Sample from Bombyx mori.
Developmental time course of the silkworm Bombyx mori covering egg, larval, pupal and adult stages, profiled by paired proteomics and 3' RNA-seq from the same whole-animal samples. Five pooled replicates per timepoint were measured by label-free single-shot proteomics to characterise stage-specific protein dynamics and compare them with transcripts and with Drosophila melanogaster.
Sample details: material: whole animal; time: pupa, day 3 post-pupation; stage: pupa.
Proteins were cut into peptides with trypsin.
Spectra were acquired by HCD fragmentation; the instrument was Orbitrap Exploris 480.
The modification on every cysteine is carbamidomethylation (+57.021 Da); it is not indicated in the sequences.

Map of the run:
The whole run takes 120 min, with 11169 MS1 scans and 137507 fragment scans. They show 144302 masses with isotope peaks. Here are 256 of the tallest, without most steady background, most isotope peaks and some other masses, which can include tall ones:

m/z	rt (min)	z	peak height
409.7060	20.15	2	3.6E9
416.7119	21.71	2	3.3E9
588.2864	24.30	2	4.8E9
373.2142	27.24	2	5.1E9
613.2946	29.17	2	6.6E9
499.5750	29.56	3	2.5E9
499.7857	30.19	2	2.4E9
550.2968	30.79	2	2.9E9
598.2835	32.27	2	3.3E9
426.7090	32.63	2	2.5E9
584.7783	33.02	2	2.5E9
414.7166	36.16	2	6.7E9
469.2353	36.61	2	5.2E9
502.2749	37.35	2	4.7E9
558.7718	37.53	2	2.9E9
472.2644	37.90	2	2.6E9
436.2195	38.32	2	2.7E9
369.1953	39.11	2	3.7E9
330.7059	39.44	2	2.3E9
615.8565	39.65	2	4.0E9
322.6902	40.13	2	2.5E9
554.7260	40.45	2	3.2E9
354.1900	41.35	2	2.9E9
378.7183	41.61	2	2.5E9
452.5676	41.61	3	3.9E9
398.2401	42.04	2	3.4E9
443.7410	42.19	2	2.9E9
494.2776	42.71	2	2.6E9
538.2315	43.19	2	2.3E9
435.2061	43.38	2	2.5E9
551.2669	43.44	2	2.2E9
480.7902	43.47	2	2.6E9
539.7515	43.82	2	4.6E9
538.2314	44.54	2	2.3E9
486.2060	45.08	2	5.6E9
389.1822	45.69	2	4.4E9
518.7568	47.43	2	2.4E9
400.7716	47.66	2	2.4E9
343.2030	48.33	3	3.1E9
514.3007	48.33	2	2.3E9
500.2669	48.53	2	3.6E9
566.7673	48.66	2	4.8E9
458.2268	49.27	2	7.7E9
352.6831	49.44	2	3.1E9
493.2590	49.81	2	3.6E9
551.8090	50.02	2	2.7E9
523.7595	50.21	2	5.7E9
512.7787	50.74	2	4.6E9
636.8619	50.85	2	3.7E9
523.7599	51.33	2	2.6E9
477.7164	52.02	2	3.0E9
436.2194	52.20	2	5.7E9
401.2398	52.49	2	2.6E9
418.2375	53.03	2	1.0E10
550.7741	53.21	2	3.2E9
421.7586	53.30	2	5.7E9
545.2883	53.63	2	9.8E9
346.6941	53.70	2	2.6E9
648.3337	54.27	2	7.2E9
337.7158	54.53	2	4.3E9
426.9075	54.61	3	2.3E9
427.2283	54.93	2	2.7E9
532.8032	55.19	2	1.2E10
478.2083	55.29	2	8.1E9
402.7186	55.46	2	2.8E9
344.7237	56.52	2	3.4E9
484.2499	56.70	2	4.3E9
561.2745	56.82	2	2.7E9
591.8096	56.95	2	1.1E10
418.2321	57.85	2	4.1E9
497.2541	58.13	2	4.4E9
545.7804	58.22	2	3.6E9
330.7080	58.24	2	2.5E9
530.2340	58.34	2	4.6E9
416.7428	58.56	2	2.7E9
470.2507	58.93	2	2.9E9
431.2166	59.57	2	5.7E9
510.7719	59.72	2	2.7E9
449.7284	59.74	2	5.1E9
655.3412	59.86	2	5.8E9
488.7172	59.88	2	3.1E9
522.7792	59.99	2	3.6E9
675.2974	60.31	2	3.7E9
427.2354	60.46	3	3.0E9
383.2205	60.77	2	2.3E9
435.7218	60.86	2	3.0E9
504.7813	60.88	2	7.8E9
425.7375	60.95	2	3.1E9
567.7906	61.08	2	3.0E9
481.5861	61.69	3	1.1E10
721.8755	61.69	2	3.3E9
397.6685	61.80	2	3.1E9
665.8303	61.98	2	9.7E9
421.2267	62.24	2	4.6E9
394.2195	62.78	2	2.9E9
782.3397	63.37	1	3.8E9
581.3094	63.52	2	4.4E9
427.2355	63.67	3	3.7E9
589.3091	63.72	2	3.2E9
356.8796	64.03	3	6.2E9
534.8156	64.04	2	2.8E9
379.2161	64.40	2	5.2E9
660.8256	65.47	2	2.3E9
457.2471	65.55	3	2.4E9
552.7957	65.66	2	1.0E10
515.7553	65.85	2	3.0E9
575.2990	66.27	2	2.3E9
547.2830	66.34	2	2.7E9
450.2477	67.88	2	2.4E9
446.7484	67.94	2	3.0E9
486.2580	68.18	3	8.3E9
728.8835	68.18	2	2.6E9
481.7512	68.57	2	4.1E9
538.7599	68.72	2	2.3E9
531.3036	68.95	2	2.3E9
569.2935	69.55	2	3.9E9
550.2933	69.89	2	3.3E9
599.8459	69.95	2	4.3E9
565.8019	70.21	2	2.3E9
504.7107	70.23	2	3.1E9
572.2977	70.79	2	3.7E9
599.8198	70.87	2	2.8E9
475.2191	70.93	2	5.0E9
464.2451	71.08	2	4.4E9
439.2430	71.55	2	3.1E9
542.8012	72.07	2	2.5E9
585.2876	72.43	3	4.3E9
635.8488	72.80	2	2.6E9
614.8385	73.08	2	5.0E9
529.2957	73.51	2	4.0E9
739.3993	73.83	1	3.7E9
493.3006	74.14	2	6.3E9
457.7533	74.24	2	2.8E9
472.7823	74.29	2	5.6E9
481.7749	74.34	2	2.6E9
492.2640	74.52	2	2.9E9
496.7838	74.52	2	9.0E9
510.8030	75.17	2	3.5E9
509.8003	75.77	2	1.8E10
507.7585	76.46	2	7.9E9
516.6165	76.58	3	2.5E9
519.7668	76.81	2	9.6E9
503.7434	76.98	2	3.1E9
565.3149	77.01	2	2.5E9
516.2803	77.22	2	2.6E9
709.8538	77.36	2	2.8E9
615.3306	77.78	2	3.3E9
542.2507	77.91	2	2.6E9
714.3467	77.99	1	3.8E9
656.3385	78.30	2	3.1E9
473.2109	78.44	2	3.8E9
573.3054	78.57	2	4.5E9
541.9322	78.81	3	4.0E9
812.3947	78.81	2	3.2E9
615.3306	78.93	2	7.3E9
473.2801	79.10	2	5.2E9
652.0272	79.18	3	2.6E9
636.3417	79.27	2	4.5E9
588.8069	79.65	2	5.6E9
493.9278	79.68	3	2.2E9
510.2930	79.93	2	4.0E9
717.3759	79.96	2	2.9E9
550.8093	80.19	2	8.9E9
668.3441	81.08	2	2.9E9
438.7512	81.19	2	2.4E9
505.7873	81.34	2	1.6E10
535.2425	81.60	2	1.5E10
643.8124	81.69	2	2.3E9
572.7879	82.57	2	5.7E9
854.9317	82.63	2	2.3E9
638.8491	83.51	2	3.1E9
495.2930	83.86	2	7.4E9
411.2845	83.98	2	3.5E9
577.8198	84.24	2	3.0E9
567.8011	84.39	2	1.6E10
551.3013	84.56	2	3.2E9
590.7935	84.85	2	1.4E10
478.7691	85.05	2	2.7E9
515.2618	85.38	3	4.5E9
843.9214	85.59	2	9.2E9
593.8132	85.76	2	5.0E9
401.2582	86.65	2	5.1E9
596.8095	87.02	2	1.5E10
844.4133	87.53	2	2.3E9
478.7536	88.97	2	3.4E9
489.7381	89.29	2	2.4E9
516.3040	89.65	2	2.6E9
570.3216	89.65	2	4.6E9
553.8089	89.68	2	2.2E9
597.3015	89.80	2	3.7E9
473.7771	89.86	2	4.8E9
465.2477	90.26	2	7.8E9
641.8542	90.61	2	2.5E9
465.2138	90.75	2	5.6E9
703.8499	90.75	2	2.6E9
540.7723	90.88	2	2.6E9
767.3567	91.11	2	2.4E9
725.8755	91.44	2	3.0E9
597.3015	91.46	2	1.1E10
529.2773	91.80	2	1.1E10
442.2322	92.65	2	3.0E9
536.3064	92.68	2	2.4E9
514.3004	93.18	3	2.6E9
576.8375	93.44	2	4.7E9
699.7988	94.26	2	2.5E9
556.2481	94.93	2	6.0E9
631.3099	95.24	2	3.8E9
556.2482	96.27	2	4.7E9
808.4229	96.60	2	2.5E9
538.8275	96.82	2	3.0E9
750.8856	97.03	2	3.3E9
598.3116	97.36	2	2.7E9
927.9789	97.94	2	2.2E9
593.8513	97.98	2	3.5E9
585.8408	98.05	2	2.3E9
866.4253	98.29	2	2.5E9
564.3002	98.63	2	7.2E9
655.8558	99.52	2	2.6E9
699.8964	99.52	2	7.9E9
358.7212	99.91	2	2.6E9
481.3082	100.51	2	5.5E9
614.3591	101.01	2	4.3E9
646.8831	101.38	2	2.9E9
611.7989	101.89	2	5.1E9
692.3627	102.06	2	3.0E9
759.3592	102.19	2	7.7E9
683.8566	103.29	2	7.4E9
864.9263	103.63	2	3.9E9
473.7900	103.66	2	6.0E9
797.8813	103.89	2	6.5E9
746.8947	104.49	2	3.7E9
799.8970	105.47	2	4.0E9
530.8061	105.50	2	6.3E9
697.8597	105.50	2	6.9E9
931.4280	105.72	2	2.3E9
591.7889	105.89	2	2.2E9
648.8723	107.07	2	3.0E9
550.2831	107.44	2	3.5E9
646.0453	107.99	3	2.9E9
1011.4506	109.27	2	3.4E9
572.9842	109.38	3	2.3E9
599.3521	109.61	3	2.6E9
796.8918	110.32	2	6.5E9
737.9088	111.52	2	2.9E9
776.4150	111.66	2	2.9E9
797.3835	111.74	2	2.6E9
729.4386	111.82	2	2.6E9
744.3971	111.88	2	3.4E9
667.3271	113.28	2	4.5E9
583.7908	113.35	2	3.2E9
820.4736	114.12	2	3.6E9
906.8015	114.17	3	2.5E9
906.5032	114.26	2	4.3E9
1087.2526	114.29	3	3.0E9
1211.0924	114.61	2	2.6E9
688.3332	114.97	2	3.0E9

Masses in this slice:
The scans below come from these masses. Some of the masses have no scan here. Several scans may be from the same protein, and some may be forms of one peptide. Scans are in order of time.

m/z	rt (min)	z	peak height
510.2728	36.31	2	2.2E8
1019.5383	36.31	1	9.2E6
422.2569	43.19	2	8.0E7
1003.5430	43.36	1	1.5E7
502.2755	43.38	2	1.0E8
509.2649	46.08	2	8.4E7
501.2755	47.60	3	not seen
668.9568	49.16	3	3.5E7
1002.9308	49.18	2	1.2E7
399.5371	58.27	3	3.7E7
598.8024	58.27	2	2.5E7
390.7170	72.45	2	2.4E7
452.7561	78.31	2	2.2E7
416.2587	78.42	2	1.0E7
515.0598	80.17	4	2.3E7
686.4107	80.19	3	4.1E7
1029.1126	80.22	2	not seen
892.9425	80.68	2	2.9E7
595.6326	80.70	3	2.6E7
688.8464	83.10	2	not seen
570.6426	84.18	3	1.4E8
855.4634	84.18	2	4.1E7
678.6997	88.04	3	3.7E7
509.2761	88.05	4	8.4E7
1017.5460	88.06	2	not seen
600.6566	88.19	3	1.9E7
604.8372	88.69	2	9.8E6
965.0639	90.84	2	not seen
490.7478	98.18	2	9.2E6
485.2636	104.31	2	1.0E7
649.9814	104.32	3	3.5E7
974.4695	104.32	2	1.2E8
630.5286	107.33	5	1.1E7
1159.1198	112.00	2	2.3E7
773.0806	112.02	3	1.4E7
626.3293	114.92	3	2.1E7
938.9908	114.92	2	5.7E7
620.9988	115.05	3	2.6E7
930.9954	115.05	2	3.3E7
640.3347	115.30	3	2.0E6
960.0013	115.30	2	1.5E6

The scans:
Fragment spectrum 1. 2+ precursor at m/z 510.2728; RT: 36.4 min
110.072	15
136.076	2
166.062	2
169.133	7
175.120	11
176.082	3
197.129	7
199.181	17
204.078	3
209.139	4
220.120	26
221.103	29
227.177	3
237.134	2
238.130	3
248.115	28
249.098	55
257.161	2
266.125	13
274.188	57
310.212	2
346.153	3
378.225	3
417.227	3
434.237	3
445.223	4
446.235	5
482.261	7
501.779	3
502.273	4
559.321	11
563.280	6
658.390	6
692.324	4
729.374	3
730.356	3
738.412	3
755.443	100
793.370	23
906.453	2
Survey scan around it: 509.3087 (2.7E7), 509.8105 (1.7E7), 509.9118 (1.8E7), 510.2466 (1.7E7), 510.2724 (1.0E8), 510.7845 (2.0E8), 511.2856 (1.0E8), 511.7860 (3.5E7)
Ion assignments:
- 175.120: y1
- 434.237: y4
- 563.280: y5
- 692.324: y6
- 793.370: y7
- 906.453: y8
- 227.177: b2
- 445.223: y8-NH3^2
- 310.212: b3-H2O
- 199.181: a2
Putative peptide: LITEEASTR, 0.99
Protein: Isocitrate dehydrogenase [NAD] subunit, mitochondrial (A0A8R2M4G3)

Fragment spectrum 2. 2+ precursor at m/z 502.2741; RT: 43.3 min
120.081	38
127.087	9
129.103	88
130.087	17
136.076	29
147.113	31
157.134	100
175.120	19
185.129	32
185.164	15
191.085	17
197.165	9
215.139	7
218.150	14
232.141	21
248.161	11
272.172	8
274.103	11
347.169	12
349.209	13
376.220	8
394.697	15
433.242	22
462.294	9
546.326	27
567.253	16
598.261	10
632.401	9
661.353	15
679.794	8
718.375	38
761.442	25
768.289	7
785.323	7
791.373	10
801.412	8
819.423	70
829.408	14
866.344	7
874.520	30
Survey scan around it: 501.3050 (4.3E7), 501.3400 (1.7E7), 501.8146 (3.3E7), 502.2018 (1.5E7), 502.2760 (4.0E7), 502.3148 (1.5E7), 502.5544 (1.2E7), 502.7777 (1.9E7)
Ion assignments:
- 147.113: y1
- 218.150: y2
- 376.220: y4
- 433.242: y5
- 546.326: y6
- 661.353: y7
- 718.375: y8
- 819.423: y9
- 185.129: b2
- 129.103: y1-H2O
- 130.087: y1-NH3
- 801.412: y9-H2O
- 157.134: a2
- 215.139: int. LT
- 274.103: int. TGD
Putative peptide: ALTGDLGGTAK, 0.99
Protein: Isocitrate dehydrogenase [NAD] subunit, mitochondrial (A0A8R2M4G3)
Another precursor seems to contribute: KLEAVLTTK, charge 2, m/z 501.81; its peaks: y2 248.161, y3 349.209, y4 462.294, y6 632.401, y7 761.442

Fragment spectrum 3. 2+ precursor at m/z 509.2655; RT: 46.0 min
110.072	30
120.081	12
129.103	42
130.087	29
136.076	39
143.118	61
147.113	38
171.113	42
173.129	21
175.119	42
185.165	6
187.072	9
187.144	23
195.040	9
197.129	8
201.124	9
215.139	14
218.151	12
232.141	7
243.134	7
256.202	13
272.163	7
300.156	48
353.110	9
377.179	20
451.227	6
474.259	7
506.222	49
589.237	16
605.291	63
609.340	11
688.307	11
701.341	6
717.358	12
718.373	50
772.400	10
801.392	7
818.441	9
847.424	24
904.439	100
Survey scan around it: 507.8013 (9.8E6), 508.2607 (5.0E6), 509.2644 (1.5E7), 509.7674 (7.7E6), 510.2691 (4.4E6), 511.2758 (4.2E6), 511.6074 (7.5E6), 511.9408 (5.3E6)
Ion assignments:
- 175.119: y1
- 377.179: y3
- 506.222: y4
- 605.291: y5
- 718.373: y6
- 847.424: y7
- 904.439: y8
- 171.113: b2
- 300.156: b3
- 701.341: y6-NH3
- 143.118: a2
- 272.163: a3
- 187.072: int. GE
- 215.139: int. EL-CO
- 243.134: int. EL
Putative peptide: IGELVESDR, 0.99
Protein: Cytochrome b5 (A0A8R2API1)

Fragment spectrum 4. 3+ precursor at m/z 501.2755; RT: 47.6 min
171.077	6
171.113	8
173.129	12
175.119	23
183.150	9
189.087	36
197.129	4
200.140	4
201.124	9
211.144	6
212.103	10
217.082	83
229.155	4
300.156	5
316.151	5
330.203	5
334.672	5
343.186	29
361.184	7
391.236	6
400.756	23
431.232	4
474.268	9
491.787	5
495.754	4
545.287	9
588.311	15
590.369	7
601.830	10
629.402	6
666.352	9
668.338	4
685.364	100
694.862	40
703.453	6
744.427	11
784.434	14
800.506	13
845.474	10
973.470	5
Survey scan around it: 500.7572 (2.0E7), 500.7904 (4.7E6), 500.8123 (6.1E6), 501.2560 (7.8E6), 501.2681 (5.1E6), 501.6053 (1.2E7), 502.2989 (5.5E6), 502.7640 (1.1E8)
Against scan 3, the neutral mass is about 484.29 Da heavier. Recurring here: that scan's b2, b3 and y1.
Ion assignments:
- 175.119: y1
- 330.203: y5^2
- 431.232: y7^2
- 495.754: y8^2
- 545.287: y9^2
- 601.830: y10^2
- 666.352: y11^2
- 694.862: y12^2
- 171.113: b2
- 300.156: b3
- 973.470: y8-NH3
- 316.151: int. VES
Putative peptide: IGELVESDRVQTR, 0.90
Protein: Cytochrome b5 (A0A8R2API1)

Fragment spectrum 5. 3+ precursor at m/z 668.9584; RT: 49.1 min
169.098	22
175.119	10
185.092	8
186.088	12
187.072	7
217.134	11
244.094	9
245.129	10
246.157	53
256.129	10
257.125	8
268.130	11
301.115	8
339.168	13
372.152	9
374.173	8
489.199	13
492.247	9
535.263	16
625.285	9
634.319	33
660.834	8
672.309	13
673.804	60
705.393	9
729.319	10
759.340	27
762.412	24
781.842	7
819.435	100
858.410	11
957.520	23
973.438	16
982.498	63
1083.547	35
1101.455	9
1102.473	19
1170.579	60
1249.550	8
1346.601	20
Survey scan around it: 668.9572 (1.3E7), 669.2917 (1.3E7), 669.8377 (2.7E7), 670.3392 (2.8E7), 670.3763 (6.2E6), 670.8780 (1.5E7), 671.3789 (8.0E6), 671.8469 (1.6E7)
Ion assignments:
- 175.119: y1
- 246.157: y2
- 268.130: y5^2
- 672.309: y6
- 759.340: y7
- 858.410: y8
- 973.438: y9
- 1102.473: y10
- 1249.550: y11
- 1346.601: y12
- 673.804: y12^2
- 781.842: y14^2
- 257.125: b3
- 372.152: b4
- 729.319: y13-H2O^2
- 301.115: int. GQD
- 374.173: int. EPF
- 489.199: int. PFED
Putative peptide: AGQDASEPFEDVSHSSDAR, 0.99
Protein: Cytochrome b5 (A0A8R2API1)
Another precursor seems to contribute: APSTYGGGLSVSSR, charge 2, m/z 669.84; its peaks: b2 169.098, b3 256.129, y7 705.393, y8 762.412, y9 819.435, y10 982.498, y11 1083.547, y12 1170.579

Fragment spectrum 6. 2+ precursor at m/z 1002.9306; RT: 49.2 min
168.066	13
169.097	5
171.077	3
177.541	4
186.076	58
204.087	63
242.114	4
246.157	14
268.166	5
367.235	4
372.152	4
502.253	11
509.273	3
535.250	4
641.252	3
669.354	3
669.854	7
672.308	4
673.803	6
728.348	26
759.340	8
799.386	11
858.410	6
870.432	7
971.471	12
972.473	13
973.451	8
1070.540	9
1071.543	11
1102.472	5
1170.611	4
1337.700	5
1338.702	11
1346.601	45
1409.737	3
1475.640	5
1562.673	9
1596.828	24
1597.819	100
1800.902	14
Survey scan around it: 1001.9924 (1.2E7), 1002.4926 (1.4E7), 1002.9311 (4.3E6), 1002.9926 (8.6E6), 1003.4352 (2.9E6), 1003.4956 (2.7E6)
The same neutral mass as scan 5, in a different charge state and at about the same time. Recurring here: that scan's b4, y2, y6, y7, y8, y10, y12 and y12^2.
Ion assignments:
- 246.157: y2
- 535.250: y5
- 672.308: y6
- 759.340: y7
- 858.410: y8
- 1102.472: y10
- 1346.601: y12
- 673.803: y12^2
- 1475.640: y13
- 1562.673: y14
- 372.152: b4
- 641.252: b7-H2O
Putative peptide: AGQDASEPFEDVSHSSDAR, 0.99
Protein: Cytochrome b5 (A0A8R2API1)

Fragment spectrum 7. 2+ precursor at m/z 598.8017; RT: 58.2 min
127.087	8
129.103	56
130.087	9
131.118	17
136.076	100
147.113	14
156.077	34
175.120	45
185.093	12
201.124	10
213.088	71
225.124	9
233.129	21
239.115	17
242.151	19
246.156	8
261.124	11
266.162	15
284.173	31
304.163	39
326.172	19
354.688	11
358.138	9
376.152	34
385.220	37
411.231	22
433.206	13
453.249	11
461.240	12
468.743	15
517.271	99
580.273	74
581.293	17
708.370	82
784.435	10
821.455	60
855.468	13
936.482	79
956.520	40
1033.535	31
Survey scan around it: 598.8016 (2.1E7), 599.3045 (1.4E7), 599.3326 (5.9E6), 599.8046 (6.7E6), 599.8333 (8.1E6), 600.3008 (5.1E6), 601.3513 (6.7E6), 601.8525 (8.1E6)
Ion assignments:
- 175.120: y1
- 304.163: y2
- 433.206: y3
- 580.273: y4
- 708.370: y5
- 354.688: y5^2
- 821.455: y6
- 411.231: y6^2
- 936.482: y7
- 468.743: y7^2
- 1033.535: y8
- 517.271: y8^2
- 261.124: b2
- 376.152: b3
- 358.138: b3-H2O
- 233.129: a2
- 185.093: int. PD-CO
- 213.088: int. PD
- 326.172: int. PDI
- 136.076: Imm-Y
Putative peptide: YPDIKFEER, 0.99
Protein: Isocitrate dehydrogenase [NAD] subunit, mitochondrial (A0A8R2M4G3)

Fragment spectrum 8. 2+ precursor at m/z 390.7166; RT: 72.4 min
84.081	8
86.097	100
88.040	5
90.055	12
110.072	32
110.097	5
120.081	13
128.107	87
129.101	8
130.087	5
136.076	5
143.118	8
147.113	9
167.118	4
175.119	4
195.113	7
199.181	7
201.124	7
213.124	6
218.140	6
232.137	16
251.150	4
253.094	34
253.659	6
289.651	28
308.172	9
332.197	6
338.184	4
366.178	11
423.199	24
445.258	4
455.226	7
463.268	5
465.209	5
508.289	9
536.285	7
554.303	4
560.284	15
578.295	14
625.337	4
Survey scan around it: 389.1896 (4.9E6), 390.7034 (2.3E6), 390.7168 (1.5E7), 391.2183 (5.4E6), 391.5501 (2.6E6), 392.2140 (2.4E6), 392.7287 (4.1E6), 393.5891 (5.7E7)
Ion assignments:
- 90.055: y1
- 455.226: y4
- 625.337: y6
- 213.124: b2
- 463.268: b4
- 232.137: b4^2
- 578.295: b5
- 289.651: b5^2
- 195.113: b2-H2O
- 445.258: b4-H2O
- 560.284: b5-H2O
- 128.107: a1
- 251.150: int. IH
- 253.094: int. HD
- 308.172: int. GIH
- 366.178: int. IHD
- 423.199: int. GIHD
- 86.097: Imm-L/I
- 88.040: Imm-D
- 110.072: Imm-H
Putative peptide: [+42.0106]-LGIHDIA, 0.85
Protein: NTF2-related export protein (A0A8R2AG28)

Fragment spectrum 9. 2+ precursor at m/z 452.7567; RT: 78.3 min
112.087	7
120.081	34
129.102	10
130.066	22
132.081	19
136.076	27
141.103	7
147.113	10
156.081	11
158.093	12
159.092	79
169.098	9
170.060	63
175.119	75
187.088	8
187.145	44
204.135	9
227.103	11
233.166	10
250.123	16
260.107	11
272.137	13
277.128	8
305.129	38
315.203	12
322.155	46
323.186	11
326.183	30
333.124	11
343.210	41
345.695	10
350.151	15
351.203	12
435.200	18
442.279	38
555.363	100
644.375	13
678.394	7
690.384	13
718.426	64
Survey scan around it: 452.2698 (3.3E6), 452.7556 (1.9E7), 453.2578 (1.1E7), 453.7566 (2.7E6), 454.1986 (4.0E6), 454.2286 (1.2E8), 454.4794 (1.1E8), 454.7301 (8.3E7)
Ion assignments:
- 175.119: y1
- 343.210: y3
- 442.279: y4
- 555.363: y5
- 718.426: y6
- 350.151: b2
- 158.093: y1-NH3
- 326.183: y3-NH3
- 351.203: y6-NH3^2
- 322.155: a2
- 141.103: int. PA-CO
- 169.098: int. PA
- 112.087: Imm-R-NH3
- 136.076: Imm-Y
- 159.092: Imm-W
Putative peptide: WYLVPAR, 0.99
Protein: Microvitellogenin-like (101745701, A0A8R2C8Y7)

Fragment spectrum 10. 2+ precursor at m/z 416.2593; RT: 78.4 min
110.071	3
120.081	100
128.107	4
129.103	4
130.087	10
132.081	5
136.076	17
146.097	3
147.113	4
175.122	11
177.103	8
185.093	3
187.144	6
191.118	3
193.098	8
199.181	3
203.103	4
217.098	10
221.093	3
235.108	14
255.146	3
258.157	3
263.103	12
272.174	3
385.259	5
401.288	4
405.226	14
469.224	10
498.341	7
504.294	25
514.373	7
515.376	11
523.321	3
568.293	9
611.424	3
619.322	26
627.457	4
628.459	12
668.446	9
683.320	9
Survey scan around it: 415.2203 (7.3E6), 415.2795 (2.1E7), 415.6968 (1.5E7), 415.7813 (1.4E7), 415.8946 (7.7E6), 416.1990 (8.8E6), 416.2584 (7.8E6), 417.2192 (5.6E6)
Ion assignments:
- 175.122: y1
- 272.174: y2
- 385.259: y3
- 498.341: y4
- 611.424: y5
- 668.446: y6
- 221.093: b2
- 255.146: y2-NH3
- 193.098: a2
- 136.076: Imm-Y
Putative peptide: YGLLLPR, 0.99
Protein: Large subunit GTPase 1 homolog (101742911, A0A8R1WPF4)

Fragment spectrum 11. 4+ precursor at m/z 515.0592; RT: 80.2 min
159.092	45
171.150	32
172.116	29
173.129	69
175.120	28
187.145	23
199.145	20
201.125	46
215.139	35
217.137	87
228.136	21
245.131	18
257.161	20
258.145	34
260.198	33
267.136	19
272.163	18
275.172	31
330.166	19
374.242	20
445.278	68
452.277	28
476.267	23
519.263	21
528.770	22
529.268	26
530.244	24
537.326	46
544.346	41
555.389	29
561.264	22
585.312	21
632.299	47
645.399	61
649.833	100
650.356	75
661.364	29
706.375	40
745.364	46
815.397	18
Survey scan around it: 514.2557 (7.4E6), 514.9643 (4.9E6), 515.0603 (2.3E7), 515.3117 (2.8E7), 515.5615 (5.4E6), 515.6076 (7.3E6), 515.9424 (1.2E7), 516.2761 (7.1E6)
Ion assignments:
- 275.172: y2
- 374.242: y3
- 445.278: y4
- 544.346: y5
- 645.399: y6
- 555.389: b5
- 452.277: b9^2
- 537.326: b11^2
- 257.161: y2-H2O
- 258.145: y2-NH3
- 228.136: int. GIG
- 272.163: int. TVA
Putative peptide: KVTLIPGHGIGPEITVAVQK, 0.90
Protein: Isocitrate dehydrogenase [NAD] subunit, mitochondrial (A0A8R2M4G3)

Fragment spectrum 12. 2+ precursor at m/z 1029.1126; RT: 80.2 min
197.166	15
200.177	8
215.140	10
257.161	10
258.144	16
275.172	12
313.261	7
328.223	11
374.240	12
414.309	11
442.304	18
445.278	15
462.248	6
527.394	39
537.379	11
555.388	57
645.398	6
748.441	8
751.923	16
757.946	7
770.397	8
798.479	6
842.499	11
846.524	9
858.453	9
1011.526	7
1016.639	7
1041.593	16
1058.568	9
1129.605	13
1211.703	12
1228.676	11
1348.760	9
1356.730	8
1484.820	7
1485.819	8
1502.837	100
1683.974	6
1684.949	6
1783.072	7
Same neutral mass as scan 11, at another charge and at about the same time. The peaks in common include that scan's b5, y2, y3, y4 and y6.
Ion assignments:
- 275.172: y2
- 374.240: y3
- 445.278: y4
- 645.398: y6
- 1041.593: y10
- 1211.703: y12
- 1348.760: y13
- 1502.837: y15
- 751.923: y15^2
- 442.304: b4
- 555.388: b5
- 846.524: b8
- 1016.639: b10
- 1683.974: b17
- 842.499: b17^2
- 1783.072: b18
- 257.161: y2-H2O
- 258.144: y2-NH3
- 1484.820: y15-H2O
- 1485.819: y15-NH3
- 537.379: b5-H2O
- 748.441: b15-H2O^2
- 200.177: a2
- 414.309: a4
- 527.394: a5
- 215.140: int. TL
- 328.223: int. TLI
- 462.248: int. PGHGI
Putative peptide: KVTLIPGHGIGPEITVAVQK, 0.90
Protein: Isocitrate dehydrogenase [NAD] subunit, mitochondrial (A0A8R2M4G3)

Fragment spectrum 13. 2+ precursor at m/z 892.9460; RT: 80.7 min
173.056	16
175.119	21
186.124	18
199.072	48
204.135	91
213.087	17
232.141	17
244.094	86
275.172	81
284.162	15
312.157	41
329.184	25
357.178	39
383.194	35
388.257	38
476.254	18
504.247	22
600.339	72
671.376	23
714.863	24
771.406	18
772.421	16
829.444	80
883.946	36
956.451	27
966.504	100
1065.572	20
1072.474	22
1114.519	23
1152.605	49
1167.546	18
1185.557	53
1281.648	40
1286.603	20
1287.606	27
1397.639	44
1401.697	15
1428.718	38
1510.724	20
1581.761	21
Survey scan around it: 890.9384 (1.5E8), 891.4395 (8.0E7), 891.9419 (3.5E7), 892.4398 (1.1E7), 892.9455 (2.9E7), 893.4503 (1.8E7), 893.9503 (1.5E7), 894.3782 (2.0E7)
Ion assignments:
- 204.135: y2
- 275.172: y3
- 388.257: y4
- 600.339: y6
- 671.376: y7
- 772.421: y8
- 829.444: y9
- 966.504: y10
- 1065.572: y11
- 1152.605: y12
- 1281.648: y13
- 1428.718: y14
- 714.863: y14^2
- 771.406: y15^2
- 173.056: b2
- 244.094: b3
- 357.178: b4
- 504.247: b5
- 956.451: b9
- 1114.519: b11
- 1185.557: b12
- 1397.639: b14
- 1510.724: b15
- 1581.761: b16
- 186.124: y2-H2O
- 1167.546: b12-H2O
- 329.184: a4
- 476.254: a5
- 883.946: p-H2O^2
- 213.087: int. PD
Putative peptide: N[+0.9840]GALFESVHGTAPDIAGK, 0.98
Protein: Isocitrate dehydrogenase [NAD] subunit, mitochondrial (A0A8R2M4G3)

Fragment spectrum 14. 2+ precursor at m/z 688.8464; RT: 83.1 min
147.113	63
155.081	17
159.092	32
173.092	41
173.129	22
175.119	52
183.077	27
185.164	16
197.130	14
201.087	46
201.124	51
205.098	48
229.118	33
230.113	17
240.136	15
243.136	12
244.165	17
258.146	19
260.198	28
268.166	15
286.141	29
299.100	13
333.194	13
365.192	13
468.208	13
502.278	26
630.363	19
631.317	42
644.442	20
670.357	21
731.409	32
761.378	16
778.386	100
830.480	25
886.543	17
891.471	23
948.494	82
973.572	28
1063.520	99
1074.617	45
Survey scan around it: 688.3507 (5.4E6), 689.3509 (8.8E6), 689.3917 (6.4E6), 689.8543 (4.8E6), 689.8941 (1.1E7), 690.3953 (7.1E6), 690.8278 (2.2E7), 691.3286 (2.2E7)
Ion assignments:
- 175.119: y1
- 502.278: y4
- 631.317: y5
- 778.386: y6
- 891.471: y7
- 948.494: y8
- 1063.520: y9
- 201.087: b2
- 183.077: b2-H2O
- 468.208: b5-H2O
- 173.092: a2
- 201.124: int. ID-CO
- 229.118: int. ID
- 286.141: int. IDG
Putative peptide: EAIDGLFENNVR, 0.99
Protein: Microvitellogenin-like (101745701, A0A8R2C8Y7)

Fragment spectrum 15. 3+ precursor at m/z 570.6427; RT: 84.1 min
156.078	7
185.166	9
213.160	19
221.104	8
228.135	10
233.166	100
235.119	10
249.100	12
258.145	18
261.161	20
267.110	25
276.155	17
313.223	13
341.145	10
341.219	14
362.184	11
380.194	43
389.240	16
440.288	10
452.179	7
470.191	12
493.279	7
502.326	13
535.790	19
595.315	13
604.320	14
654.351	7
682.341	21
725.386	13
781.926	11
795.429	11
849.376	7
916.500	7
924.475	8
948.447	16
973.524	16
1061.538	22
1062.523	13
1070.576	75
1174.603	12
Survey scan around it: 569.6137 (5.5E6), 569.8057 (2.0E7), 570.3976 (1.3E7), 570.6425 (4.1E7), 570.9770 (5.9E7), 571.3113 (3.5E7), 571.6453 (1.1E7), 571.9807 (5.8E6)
Ion assignments:
- 276.155: y2
- 389.240: y3
- 502.326: y4
- 916.500: y8
- 973.524: y9
- 1070.576: y10
- 535.790: y10^2
- 604.320: y11^2
- 725.386: y13^2
- 781.926: y14^2
- 261.161: b2
- 258.145: y2-H2O
- 595.315: y11-H2O^2
- 233.166: a2
- 185.166: int. VL-CO
- 213.160: int. VL
- 235.119: int. HP
- 249.100: int. EH-H2O
- 267.110: int. EH
- 341.145: int. PGGE
- 362.184: int. LEH-H2O
- 380.194: int. LEH
- 470.191: int. PGGEE
- 493.279: int. LLEH
Putative peptide: FLLEHPGGEEVLLEK, 0.99
Protein: Cytochrome b5 (A0A8R2API1)

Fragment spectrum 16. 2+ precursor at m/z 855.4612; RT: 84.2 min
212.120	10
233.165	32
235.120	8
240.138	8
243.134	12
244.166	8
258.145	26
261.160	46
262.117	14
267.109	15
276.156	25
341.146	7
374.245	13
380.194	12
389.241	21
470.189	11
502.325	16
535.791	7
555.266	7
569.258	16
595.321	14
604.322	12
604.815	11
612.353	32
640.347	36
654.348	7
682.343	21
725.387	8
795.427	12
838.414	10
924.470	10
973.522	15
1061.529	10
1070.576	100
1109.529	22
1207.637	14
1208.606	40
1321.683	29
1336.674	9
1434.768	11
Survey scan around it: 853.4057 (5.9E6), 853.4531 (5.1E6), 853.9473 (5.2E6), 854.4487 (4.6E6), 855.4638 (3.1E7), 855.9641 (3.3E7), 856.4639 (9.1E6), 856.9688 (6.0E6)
The same neutral mass as scan 15, in a different charge state and at about the same time. Shared peaks include that scan's y2, y3, y4, y9, y10, y10^2, y11^2 and y13^2.
Ion assignments:
- 276.156: y2
- 389.241: y3
- 502.325: y4
- 973.522: y9
- 1070.576: y10
- 535.791: y10^2
- 1207.637: y11
- 604.322: y11^2
- 1336.674: y12
- 725.387: y13^2
- 261.160: b2
- 374.245: b3
- 640.347: b5
- 1109.529: b10
- 555.266: b10^2
- 1208.606: b11
- 1321.683: b12
- 1434.768: b13
- 258.145: y2-H2O
- 595.321: y11-H2O^2
- 233.165: a2
- 612.353: a5
- 235.120: int. HP
- 243.134: int. LE
- 267.109: int. EH
- 341.146: int. PGGE
- 380.194: int. LEH
- 470.189: int. PGGEE
- 569.258: int. PGGEEV
Putative peptide: FLLEHPGGEEVLLEK, 0.99
Protein: Cytochrome b5 (A0A8R2API1)

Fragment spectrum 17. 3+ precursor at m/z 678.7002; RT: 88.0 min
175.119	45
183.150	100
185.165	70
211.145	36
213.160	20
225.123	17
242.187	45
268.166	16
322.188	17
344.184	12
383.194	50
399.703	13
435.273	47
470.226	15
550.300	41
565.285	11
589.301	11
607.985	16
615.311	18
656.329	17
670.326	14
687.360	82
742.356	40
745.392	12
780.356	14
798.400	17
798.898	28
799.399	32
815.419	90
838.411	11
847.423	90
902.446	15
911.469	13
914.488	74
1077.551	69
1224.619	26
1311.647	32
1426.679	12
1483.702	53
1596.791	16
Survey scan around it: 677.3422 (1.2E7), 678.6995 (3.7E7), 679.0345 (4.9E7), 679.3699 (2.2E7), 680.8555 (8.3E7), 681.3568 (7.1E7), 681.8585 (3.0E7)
Ion assignments:
- 175.119: y1
- 322.188: y2
- 435.273: y3
- 550.300: y4
- 687.360: y5
- 344.184: y5^2
- 815.419: y6
- 914.488: y7
- 1077.551: y8
- 1224.619: y9
- 1311.647: y10
- 656.329: y10^2
- 1426.679: y11
- 1483.702: y12
- 742.356: y12^2
- 1596.791: y13
- 798.898: y13^2
- 847.423: y14^2
- 565.285: y14^3
- 911.469: y15^2
- 607.985: y15^3
- 213.160: b2
- 798.400: y6-NH3
- 399.703: y6-NH3^2
- 838.411: y14-H2O^2
- 211.145: b4-NH3^2
- 185.165: a2
- 242.187: int. LK
- 268.166: int. PLG
- 383.194: int. PLGD
- 470.226: int. PLGDS
- 799.399: y13^2+i
Putative peptide: VLKPLGDSFYVQHDIFR, 0.99
Protein: NTF2-related export protein (A0A8R2AG28)

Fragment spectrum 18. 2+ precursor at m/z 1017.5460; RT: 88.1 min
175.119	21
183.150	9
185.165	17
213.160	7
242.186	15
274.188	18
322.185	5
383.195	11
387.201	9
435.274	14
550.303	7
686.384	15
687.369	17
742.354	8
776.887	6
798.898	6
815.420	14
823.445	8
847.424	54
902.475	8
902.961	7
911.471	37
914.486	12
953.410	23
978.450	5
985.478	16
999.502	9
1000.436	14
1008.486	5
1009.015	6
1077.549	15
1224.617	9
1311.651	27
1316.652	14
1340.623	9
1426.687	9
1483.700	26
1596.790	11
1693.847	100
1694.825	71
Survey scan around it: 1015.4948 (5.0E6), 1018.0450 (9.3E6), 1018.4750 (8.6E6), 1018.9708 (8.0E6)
The same neutral mass as scan 17, in a different charge state and at about the same time. The peaks in common include scan 17's y10, y11, y12, y12^2, y13, y13^2, y14^2 and y15^2.
Ion assignments:
- 175.119: y1
- 322.185: y2
- 435.274: y3
- 550.303: y4
- 687.369: y5
- 815.420: y6
- 914.486: y7
- 1077.549: y8
- 1224.617: y9
- 1311.651: y10
- 1426.687: y11
- 1483.700: y12
- 742.354: y12^2
- 1596.790: y13
- 798.898: y13^2
- 1693.847: y14
- 847.424: y14^2
- 911.471: y15^2
- 213.160: b2
- 902.475: y15-H2O^2
- 902.961: y15-NH3^2
- 185.165: a2
- 242.186: int. LK
- 383.195: int. PLGD
Putative peptide: VLKPLGDSFYVQHDIFR, 0.99
Protein: NTF2-related export protein (A0A8R2AG28)

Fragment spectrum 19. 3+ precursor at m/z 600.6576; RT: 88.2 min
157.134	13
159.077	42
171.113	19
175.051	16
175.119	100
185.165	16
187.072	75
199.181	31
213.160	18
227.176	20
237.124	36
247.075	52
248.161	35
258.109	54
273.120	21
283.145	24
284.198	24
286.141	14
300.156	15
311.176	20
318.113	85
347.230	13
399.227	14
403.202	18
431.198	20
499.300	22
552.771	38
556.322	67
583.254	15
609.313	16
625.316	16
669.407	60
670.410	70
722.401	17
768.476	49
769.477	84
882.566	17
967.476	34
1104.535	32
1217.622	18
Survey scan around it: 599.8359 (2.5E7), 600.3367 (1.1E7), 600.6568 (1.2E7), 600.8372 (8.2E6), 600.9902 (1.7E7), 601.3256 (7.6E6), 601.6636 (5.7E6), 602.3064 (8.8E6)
Ion assignments:
- 248.161: y2
- 347.230: y3
- 625.316: y5
- 967.476: y8
- 1104.535: y9
- 552.771: y9^2
- 1217.622: y10
- 609.313: y10^2
- 722.401: y12^2
- 187.072: b2
- 258.109: b3
- 159.077: a2
- 284.198: int. AVL
- 286.141: int. DAV
- 399.227: int. DAVL
Putative peptide: ADAVLIIHNEVYDVTK, 0.99
Protein: Cytochrome b5 (A0A8R2API1)

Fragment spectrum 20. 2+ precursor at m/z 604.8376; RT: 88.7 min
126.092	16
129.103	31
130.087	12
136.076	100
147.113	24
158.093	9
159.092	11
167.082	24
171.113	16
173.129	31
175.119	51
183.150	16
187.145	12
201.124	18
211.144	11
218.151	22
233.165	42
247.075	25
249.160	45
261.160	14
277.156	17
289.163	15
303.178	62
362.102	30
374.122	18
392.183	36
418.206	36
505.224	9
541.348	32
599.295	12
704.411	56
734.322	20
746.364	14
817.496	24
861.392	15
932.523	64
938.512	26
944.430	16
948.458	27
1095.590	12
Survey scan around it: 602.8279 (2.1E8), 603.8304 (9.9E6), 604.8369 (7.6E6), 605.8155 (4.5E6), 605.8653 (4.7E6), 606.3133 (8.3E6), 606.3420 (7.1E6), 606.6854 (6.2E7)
Ion assignments:
- 175.119: y1
- 541.348: y5
- 704.411: y6
- 817.496: y7
- 932.523: y8
- 1095.590: y9
- 277.156: b2
- 392.183: b3
- 158.093: y1-NH3
- 249.160: a2
- 183.150: int. PI-CO
- 211.144: int. PI
- 136.076: Imm-Y
Putative peptide: LYDIYGPIVR, 0.99
Protein: Cytochrome P450 (CYP333B1, L0N5L2)

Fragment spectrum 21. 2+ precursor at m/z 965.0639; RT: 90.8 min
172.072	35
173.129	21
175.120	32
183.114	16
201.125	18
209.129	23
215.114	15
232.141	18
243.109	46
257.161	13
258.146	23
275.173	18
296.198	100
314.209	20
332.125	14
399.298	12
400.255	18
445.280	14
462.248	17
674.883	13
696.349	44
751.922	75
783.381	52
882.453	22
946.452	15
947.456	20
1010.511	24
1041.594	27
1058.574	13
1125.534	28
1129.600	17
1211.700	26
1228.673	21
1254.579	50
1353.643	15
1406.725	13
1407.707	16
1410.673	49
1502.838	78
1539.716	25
Compared with scan 12, the neutral mass is about 128.10 Da lighter. The peaks in common include scan 12's y2, y4, y10, y12, y15 and y15^2. Moved by the same mass: scan 12's b4 to 314.209 (b3 here).
Ion assignments:
- 275.173: y2
- 445.280: y4
- 1041.594: y10
- 1211.700: y12
- 674.883: y13^2
- 1502.838: y15
- 751.922: y15^2
- 201.125: b2
- 314.209: b3
- 257.161: y2-H2O
- 258.146: y2-NH3
- 183.114: b2-H2O
- 296.198: b3-H2O
- 173.129: a2
- 462.248: int. PGHGI
Putative peptide: VTLIPGHGIGPEITVAVQK, 0.90
Protein: Isocitrate dehydrogenase [NAD] subunit, mitochondrial (A0A8R2M4G3)

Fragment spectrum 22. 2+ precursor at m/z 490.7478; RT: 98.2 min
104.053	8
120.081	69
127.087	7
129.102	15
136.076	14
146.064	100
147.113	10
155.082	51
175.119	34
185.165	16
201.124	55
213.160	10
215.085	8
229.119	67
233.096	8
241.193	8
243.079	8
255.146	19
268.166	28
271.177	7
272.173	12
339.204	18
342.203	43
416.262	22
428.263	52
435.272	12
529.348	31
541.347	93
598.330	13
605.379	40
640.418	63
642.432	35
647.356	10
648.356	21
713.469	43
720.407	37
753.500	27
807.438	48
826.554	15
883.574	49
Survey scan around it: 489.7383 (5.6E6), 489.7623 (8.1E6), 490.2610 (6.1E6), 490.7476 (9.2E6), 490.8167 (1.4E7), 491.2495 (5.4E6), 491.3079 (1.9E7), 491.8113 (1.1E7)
Ion assignments:
- 175.119: y1
- 435.272: y3
- 605.379: y5
- 720.407: y6
- 807.438: y7
- 271.177: y2-NH3
- 243.079: b2-H2O
- 146.064: a1
- 233.096: a2
- 104.053: Imm-M
- 120.081: Imm-F
Putative peptide: [+42.0106]-MSDGLFLR, 0.90
Protein: Isocitrate dehydrogenase [NAD] subunit, mitochondrial (A0A8R2M4G3)

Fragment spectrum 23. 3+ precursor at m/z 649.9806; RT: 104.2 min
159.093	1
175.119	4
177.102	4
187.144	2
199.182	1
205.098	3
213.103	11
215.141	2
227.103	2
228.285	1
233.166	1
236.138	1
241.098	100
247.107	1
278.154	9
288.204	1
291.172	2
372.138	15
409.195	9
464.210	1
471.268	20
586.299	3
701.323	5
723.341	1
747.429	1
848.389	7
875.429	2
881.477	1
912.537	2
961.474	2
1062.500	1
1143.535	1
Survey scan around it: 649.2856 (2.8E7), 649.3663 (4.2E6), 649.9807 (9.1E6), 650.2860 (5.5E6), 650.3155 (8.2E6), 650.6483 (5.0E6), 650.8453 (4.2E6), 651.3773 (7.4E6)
Ion assignments:
- 175.119: y1
- 471.268: y4
- 236.138: y4^2
- 586.299: y5
- 701.323: y6
- 848.389: y7
- 961.474: y8
- 205.098: b2
- 723.341: b6
- 177.102: a2
Putative peptide: GFVQQYYTLFDDPAQR, 0.99
Protein: NTF2-related export protein (A0A8R2AG28)

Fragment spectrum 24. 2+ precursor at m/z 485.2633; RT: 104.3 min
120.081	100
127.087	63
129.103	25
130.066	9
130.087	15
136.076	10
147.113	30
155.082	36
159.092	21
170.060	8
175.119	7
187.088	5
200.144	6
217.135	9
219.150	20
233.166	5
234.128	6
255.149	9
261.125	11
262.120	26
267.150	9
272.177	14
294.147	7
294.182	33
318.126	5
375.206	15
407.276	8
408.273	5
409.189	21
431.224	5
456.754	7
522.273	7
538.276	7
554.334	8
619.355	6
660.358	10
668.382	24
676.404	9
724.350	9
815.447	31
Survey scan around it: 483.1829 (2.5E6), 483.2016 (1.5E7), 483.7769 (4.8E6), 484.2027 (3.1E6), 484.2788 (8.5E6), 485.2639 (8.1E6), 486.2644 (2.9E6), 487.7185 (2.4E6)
Ion assignments:
- 147.113: y1
- 294.182: y2
- 554.334: y4
- 668.382: y5
- 815.447: y6
- 456.754: y7^2
- 155.082: b2
- 129.103: y1-H2O
- 130.087: y1-NH3
- 127.087: a2
- 262.120: int. FN
- 375.206: int. NFI
- 409.189: int. FNF
- 522.273: int. FNFI
- 120.081: Imm-F
Putative peptide: GPFNFIFK, 0.99
Protein: Cytochrome P450 (CYP333B1, L0N5L2)

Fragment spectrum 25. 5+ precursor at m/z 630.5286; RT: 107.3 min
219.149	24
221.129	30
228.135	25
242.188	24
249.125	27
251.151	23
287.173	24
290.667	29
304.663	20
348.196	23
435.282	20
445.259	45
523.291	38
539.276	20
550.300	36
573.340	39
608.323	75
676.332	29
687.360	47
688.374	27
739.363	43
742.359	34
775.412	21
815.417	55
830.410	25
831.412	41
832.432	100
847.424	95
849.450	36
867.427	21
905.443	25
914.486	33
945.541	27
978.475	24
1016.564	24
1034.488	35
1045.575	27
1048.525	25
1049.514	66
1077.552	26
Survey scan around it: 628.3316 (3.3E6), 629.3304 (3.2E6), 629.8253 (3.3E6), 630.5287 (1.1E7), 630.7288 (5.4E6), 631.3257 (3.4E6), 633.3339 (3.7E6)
Against scan 17, the neutral mass is about 1114.53 Da heavier. Recurring here: that scan's y4, y5, y6, y7, y8, y12^2 and y14^2.
Ion assignments:
- 550.300: y4
- 687.360: y5
- 815.417: y6
- 914.486: y7
- 1077.552: y8
- 539.276: y8^2
- 742.359: y12^2
- 847.424: y14^2
- 445.259: b4
- 608.323: b5
- 304.663: b5^2
- 739.363: b6
- 867.427: b7
- 905.443: b23^3
- 221.129: int. TF-CO
- 228.135: int. VQ
- 242.188: int. LK
- 249.125: int. TF
- 251.151: int. HL
- 348.196: int. TFV
Putative peptide: PPHLYMQTFVLKPLGDSFYVQHDIFR, 0.90
Protein: NTF2-related export protein (A0A8R2AG28)

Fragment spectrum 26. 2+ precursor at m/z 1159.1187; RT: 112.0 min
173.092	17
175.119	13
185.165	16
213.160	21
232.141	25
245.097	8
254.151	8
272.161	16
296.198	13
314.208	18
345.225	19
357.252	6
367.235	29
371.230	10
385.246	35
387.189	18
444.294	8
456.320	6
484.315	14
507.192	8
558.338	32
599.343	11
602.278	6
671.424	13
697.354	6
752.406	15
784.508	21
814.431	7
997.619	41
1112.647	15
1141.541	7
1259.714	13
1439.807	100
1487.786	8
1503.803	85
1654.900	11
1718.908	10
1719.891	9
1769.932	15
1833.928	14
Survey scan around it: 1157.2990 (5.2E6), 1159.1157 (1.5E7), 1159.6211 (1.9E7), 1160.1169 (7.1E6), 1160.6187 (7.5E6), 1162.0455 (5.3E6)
Ion assignments:
- 175.119: y1
- 232.141: y2
- 345.225: y3
- 444.294: y4
- 558.338: y5
- 671.424: y6
- 784.508: y7
- 997.619: y10
- 1112.647: y11
- 1259.714: y12
- 1503.803: y14
- 752.406: y14^2
- 1718.908: y16
- 1833.928: y17
- 213.160: b2
- 314.208: b3
- 385.246: b4
- 484.315: b5
- 599.343: b6
- 814.431: b8
- 1439.807: y14-CH4SO
- 1654.900: y16-CH4SO
- 1769.932: y17-CH4SO
- 296.198: b3-H2O
- 367.235: b4-H2O
- 185.165: a2
- 357.252: a4
- 456.320: a5
- 173.092: int. TA
- 245.097: int. PM[+15.9949]
- 254.151: int. VTA-H2O
- 272.161: int. VTA
- 371.230: int. VTAV
- 387.189: int. TAVD
- 507.192: int. PM[+15.9949]FD
Putative peptide: IVTAVDSQPM[+15.9949]FDGGVLINVLGR, 0.99
Protein: NTF2-related export protein (A0A8R2AG28)

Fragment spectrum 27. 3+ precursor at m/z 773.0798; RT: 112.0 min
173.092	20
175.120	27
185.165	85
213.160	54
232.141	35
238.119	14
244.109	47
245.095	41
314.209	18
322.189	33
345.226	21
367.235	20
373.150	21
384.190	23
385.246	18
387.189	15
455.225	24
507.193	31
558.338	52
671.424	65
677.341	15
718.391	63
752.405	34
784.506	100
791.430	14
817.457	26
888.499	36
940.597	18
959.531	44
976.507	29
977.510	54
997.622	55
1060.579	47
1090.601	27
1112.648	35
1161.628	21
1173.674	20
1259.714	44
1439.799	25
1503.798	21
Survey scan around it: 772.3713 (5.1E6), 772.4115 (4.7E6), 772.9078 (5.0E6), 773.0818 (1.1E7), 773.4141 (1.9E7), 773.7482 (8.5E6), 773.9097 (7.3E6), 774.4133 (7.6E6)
Same neutral mass as scan 26, at another charge and at about the same time. Shared peaks include that scan's y5, y6, y7, y10, y11, y12, y14 and y14^2.
Ion assignments:
- 175.120: y1
- 232.141: y2
- 345.226: y3
- 558.338: y5
- 671.424: y6
- 784.506: y7
- 940.597: y9
- 997.622: y10
- 1112.648: y11
- 1259.714: y12
- 1503.798: y14
- 752.405: y14^2
- 213.160: b2
- 314.209: b3
- 385.246: b4
- 1439.799: y14-CH4SO
- 367.235: b4-H2O
- 185.165: a2
- 173.092: int. TA
- 245.095: int. PM[+15.9949]
- 387.189: int. TAVD
- 507.193: int. PM[+15.9949]FD
Putative peptide: IVTAVDSQPM[+15.9949]FDGGVLINVLGR, 0.99
Protein: NTF2-related export protein (A0A8R2AG28)

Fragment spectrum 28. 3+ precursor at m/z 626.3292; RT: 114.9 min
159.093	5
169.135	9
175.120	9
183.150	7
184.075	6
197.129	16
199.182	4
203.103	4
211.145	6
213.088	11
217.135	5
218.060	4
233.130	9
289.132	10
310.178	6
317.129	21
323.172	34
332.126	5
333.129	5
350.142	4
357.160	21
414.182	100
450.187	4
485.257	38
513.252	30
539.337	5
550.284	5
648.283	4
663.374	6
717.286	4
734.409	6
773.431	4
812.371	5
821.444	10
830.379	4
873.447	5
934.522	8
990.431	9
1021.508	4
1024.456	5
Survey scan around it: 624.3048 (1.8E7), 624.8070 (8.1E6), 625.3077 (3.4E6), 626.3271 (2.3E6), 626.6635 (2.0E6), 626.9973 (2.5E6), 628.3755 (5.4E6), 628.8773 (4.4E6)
Ion assignments:
- 175.120: y1
- 550.284: y4
- 663.374: y5
- 734.409: y6
- 821.444: y7
- 934.522: y8
- 717.286: b7
- 830.379: b8
- 812.371: b8-H2O
Putative peptide: DM[+15.9949]ANPTALLLSAIMMLR, 0.90
Protein: Isocitrate dehydrogenase [NAD] subunit, mitochondrial (A0A8R2M4G3)

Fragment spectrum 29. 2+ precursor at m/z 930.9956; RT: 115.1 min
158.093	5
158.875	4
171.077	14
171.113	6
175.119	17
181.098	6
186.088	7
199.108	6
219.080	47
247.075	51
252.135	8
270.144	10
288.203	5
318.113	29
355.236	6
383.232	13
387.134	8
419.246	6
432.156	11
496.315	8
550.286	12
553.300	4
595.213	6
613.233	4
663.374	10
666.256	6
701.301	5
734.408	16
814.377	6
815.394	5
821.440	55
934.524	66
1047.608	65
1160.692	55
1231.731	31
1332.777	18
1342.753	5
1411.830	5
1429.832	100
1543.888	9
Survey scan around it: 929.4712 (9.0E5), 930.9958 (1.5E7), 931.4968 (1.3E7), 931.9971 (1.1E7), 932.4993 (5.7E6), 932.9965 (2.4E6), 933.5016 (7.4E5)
Relative to scan 28, this peptide measures about 15.99 Da lighter. Recurring here: that scan's y1, y4, y5, y6, y7 and y8. Shifted by that mass: that scan's b7 to 701.301, b8 to 814.377.
Ion assignments:
- 175.119: y1
- 288.203: y2
- 419.246: y3
- 550.286: y4
- 663.374: y5
- 734.408: y6
- 821.440: y7
- 934.524: y8
- 1047.608: y9
- 1160.692: y10
- 1231.731: y11
- 1332.777: y12
- 1429.832: y13
- 1543.888: y14
- 247.075: b2
- 318.113: b3
- 432.156: b4
- 701.301: b7
- 814.377: b8
- 158.093: y1-NH3
- 1411.830: y13-H2O
- 613.233: b6-NH3
- 219.080: a2
- 171.113: int. PT-CO
- 181.098: int. PT-H2O
- 186.088: int. AN
- 199.108: int. PT
- 252.135: int. PTA-H2O
- 270.144: int. PTA
- 383.232: int. PTAL
- 496.315: int. PTALL
Putative peptide: DMANPTALLLSAIMMLR, 0.99
Protein: Isocitrate dehydrogenase [NAD] subunit, mitochondrial (A0A8R2M4G3)

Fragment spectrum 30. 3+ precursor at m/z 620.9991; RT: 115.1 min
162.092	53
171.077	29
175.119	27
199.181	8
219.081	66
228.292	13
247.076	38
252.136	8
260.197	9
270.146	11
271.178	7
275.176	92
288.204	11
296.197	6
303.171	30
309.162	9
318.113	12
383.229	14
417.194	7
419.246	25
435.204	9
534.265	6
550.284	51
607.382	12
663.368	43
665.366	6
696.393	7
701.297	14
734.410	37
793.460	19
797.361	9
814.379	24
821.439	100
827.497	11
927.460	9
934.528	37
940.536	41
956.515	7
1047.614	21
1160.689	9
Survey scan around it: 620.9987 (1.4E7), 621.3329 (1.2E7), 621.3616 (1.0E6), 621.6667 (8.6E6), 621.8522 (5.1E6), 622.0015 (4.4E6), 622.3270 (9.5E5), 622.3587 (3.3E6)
Same neutral mass as scan 29, at another charge and at about the same time. Shared peaks include scan 29's y3, y4, y5, y6, y7, y8, y9 and y10.
Ion assignments:
- 175.119: y1
- 288.204: y2
- 419.246: y3
- 550.284: y4
- 663.368: y5
- 734.410: y6
- 821.439: y7
- 934.528: y8
- 1047.614: y9
- 1160.689: y10
- 247.076: b2
- 318.113: b3
- 701.297: b7
- 814.379: b8
- 927.460: b9
- 271.178: y2-NH3
- 797.361: b8-NH3
- 219.081: a2
- 252.136: int. PTA-H2O
- 270.146: int. PTA
- 383.229: int. PTAL
Putative peptide: DMANPTALLLSAIMMLR, 0.99
Protein: Isocitrate dehydrogenase [NAD] subunit, mitochondrial (A0A8R2M4G3)

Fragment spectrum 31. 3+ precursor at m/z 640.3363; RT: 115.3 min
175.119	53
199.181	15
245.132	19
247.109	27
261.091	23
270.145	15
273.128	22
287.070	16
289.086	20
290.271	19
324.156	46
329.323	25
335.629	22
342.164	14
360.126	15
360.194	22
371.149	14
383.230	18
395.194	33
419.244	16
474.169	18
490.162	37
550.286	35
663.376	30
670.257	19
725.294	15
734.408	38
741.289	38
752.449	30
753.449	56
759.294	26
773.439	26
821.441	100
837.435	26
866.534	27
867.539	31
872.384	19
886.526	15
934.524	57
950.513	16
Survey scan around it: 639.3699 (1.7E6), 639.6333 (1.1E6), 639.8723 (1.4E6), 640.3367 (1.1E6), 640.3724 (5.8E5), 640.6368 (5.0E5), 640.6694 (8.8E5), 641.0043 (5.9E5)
Compared with scan 28, the neutral mass is about 42.02 Da heavier. The peaks in common include that scan's y1, y4, y5, y6, y7 and y8. Shifted by that mass: that scan's b7 to 759.294, b8 to 872.384.
Ion assignments:
- 175.119: y1
- 419.244: y3
- 550.286: y4
- 663.376: y5
- 734.408: y6
- 821.441: y7
- 934.524: y8
- 289.086: b2
- 360.126: b3
- 474.169: b4
- 759.294: b7
- 872.384: b8
- 670.257: b6-H2O
- 741.289: b7-H2O
- 261.091: a2
- 245.132: int. IM
Putative peptide: [+42.0106]-DMANP[+15.9949]TALLLSAIMMLR, 0.55 / [+42.0106]-DM[+15.9949]ANPTALLLSAIMMLR, 0.35
Protein: Isocitrate dehydrogenase [NAD] subunit, mitochondrial (A0A8R2M4G3)

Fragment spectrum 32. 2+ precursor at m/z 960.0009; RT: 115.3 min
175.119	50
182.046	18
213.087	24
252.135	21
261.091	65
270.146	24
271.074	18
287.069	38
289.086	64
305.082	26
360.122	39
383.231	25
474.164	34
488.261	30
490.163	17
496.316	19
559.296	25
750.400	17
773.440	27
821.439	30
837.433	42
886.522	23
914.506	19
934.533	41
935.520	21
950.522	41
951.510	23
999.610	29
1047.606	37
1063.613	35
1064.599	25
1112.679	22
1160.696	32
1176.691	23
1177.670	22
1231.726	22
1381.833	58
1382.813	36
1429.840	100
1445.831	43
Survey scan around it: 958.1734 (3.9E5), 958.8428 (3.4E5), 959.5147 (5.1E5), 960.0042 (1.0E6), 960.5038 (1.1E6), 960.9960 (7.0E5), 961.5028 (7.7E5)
Ion assignments:
- 175.119: y1
- 750.400: y6
- 837.433: y7
- 950.522: y8
- 1063.613: y9
- 1176.691: y10
- 1445.831: y13
- 289.086: b2
- 360.122: b3
- 474.164: b4
- 773.440: y7-CH4SO
- 886.522: y8-CH4SO
- 999.610: y9-CH4SO
- 1381.833: y13-CH4SO
- 271.074: b2-H2O
- 261.091: a2
- 252.135: int. PTA-H2O
- 270.146: int. PTA
- 383.231: int. PTAL
- 496.316: int. PTALL
Putative peptide: [+42.0106]-DMANPTALLLSAIM[+15.9949]MLR, 0.60 / [+42.0106]-DMANPTALLLSAIMM[+15.9949]LR, 0.30
Protein: Isocitrate dehydrogenase [NAD] subunit, mitochondrial (A0A8R2M4G3)

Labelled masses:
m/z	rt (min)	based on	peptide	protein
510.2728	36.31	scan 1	LITEEASTR	Isocitrate dehydrogenase [NAD] subunit, mitochondrial (A0A8R2M4G3)
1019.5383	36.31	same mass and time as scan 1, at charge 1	LITEEASTR	Isocitrate dehydrogenase [NAD] subunit, mitochondrial (A0A8R2M4G3)
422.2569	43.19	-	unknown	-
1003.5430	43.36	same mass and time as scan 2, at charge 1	ALTGDLGGTAK	Isocitrate dehydrogenase [NAD] subunit, mitochondrial (A0A8R2M4G3)
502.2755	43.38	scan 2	ALTGDLGGTAK	Isocitrate dehydrogenase [NAD] subunit, mitochondrial (A0A8R2M4G3)
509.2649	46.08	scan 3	IGELVESDR	Cytochrome b5 (A0A8R2API1)
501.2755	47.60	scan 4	IGELVESDRVQTR	Cytochrome b5 (A0A8R2API1)
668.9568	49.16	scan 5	AGQDASEPFEDVSHSSDAR	Cytochrome b5 (A0A8R2API1)
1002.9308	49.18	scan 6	AGQDASEPFEDVSHSSDAR	Cytochrome b5 (A0A8R2API1)
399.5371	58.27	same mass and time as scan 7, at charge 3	YPDIKFEER	Isocitrate dehydrogenase [NAD] subunit, mitochondrial (A0A8R2M4G3)
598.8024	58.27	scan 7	YPDIKFEER	Isocitrate dehydrogenase [NAD] subunit, mitochondrial (A0A8R2M4G3)
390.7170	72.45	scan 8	[+42.0106]-LGIHDIA	NTF2-related export protein (A0A8R2AG28)
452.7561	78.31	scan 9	WYLVPAR	Microvitellogenin-like (A0A8R2C8Y7)
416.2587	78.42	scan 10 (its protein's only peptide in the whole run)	YGLLLPR	Large subunit GTPase 1 homolog (A0A8R1WPF4) (rests on one peptide)
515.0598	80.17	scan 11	KVTLIPGHGIGPEITVAVQK	Isocitrate dehydrogenase [NAD] subunit, mitochondrial (A0A8R2M4G3)
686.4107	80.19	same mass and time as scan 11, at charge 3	KVTLIPGHGIGPEITVAVQK	Isocitrate dehydrogenase [NAD] subunit, mitochondrial (A0A8R2M4G3)
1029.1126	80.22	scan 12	KVTLIPGHGIGPEITVAVQK	Isocitrate dehydrogenase [NAD] subunit, mitochondrial (A0A8R2M4G3)
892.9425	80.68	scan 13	N[+0.9840]GALFESVHGTAPDIAGK	Isocitrate dehydrogenase [NAD] subunit, mitochondrial (A0A8R2M4G3)
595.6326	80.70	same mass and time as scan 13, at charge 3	N[+0.9840]GALFESVHGTAPDIAGK	Isocitrate dehydrogenase [NAD] subunit, mitochondrial (A0A8R2M4G3)
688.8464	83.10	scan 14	EAIDGLFENNVR	Microvitellogenin-like (A0A8R2C8Y7)
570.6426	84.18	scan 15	FLLEHPGGEEVLLEK	Cytochrome b5 (A0A8R2API1)
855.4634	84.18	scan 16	FLLEHPGGEEVLLEK	Cytochrome b5 (A0A8R2API1)
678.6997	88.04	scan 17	VLKPLGDSFYVQHDIFR	NTF2-related export protein (A0A8R2AG28)
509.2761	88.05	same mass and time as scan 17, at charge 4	VLKPLGDSFYVQHDIFR	NTF2-related export protein (A0A8R2AG28)
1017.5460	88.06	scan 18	VLKPLGDSFYVQHDIFR	NTF2-related export protein (A0A8R2AG28)
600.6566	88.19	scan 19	ADAVLIIHNEVYDVTK	Cytochrome b5 (A0A8R2API1)
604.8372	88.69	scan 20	LYDIYGPIVR	CYP333B1
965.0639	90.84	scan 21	VTLIPGHGIGPEITVAVQK	Isocitrate dehydrogenase [NAD] subunit, mitochondrial (A0A8R2M4G3)
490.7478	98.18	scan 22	[+42.0106]-MSDGLFLR	Isocitrate dehydrogenase [NAD] subunit, mitochondrial (A0A8R2M4G3)
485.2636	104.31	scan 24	GPFNFIFK	CYP333B1
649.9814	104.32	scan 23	GFVQQYYTLFDDPAQR	NTF2-related export protein (A0A8R2AG28)
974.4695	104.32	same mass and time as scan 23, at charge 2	GFVQQYYTLFDDPAQR	NTF2-related export protein (A0A8R2AG28)
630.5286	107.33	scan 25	PPHLYMQTFVLKPLGDSFYVQHDIFR	NTF2-related export protein (A0A8R2AG28)
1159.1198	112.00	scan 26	IVTAVDSQPM[+15.9949]FDGGVLINVLGR	NTF2-related export protein (A0A8R2AG28)
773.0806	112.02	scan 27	IVTAVDSQPM[+15.9949]FDGGVLINVLGR	NTF2-related export protein (A0A8R2AG28)
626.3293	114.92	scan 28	DM[+15.9949]ANPTALLLSAIMMLR	Isocitrate dehydrogenase [NAD] subunit, mitochondrial (A0A8R2M4G3)
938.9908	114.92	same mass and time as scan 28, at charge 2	DM[+15.9949]ANPTALLLSAIMMLR	Isocitrate dehydrogenase [NAD] subunit, mitochondrial (A0A8R2M4G3)
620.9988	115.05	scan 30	DMANPTALLLSAIMMLR	Isocitrate dehydrogenase [NAD] subunit, mitochondrial (A0A8R2M4G3)
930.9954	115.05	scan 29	DMANPTALLLSAIMMLR	Isocitrate dehydrogenase [NAD] subunit, mitochondrial (A0A8R2M4G3)
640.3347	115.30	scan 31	[+42.0106]-DMANP[+15.9949]TALLLSAIMMLR (site uncertain)	Isocitrate dehydrogenase [NAD] subunit, mitochondrial (A0A8R2M4G3)
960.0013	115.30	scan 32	[+42.0106]-DMANPTALLLSAIM[+15.9949]MLR (site uncertain)	Isocitrate dehydrogenase [NAD] subunit, mitochondrial (A0A8R2M4G3)

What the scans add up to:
- Scans 1, 2, 7, 11, 12, 13, 21, 22, 28, 29, 30, 31 and 32: 8 peptides of Isocitrate dehydrogenase [NAD] subunit, mitochondrial (A0A8R2M4G3). These scans cover residues 64-83, 201-209, 237-244, 253-261, 312-346 and 370-380 of its 393 residues.
- Scans 3, 4, 5, 6, 15, 16 and 19: 5 peptides of Cytochrome b5 (A0A8R2API1). These scans cover residues 20-69 and 77-89 of its 129 residues.
- Scans 8, 17, 18, 23, 25, 26 and 27: 5 peptides of NTF2-related export protein (A0A8R2AG28). These scans cover residues 13-28, 70-91 and 98-130 of its 130 residues.
- Scans 9 and 14: 2 peptides of Microvitellogenin-like (101745701, A0A8R2C8Y7). These scans cover residues 57-68 and 193-199 of its 252 residues.
- Scans 20 and 24: 2 peptides of Cytochrome P450 (CYP333B1, L0N5L2). These scans cover residues 79-88 and 503-510 of its 512 residues.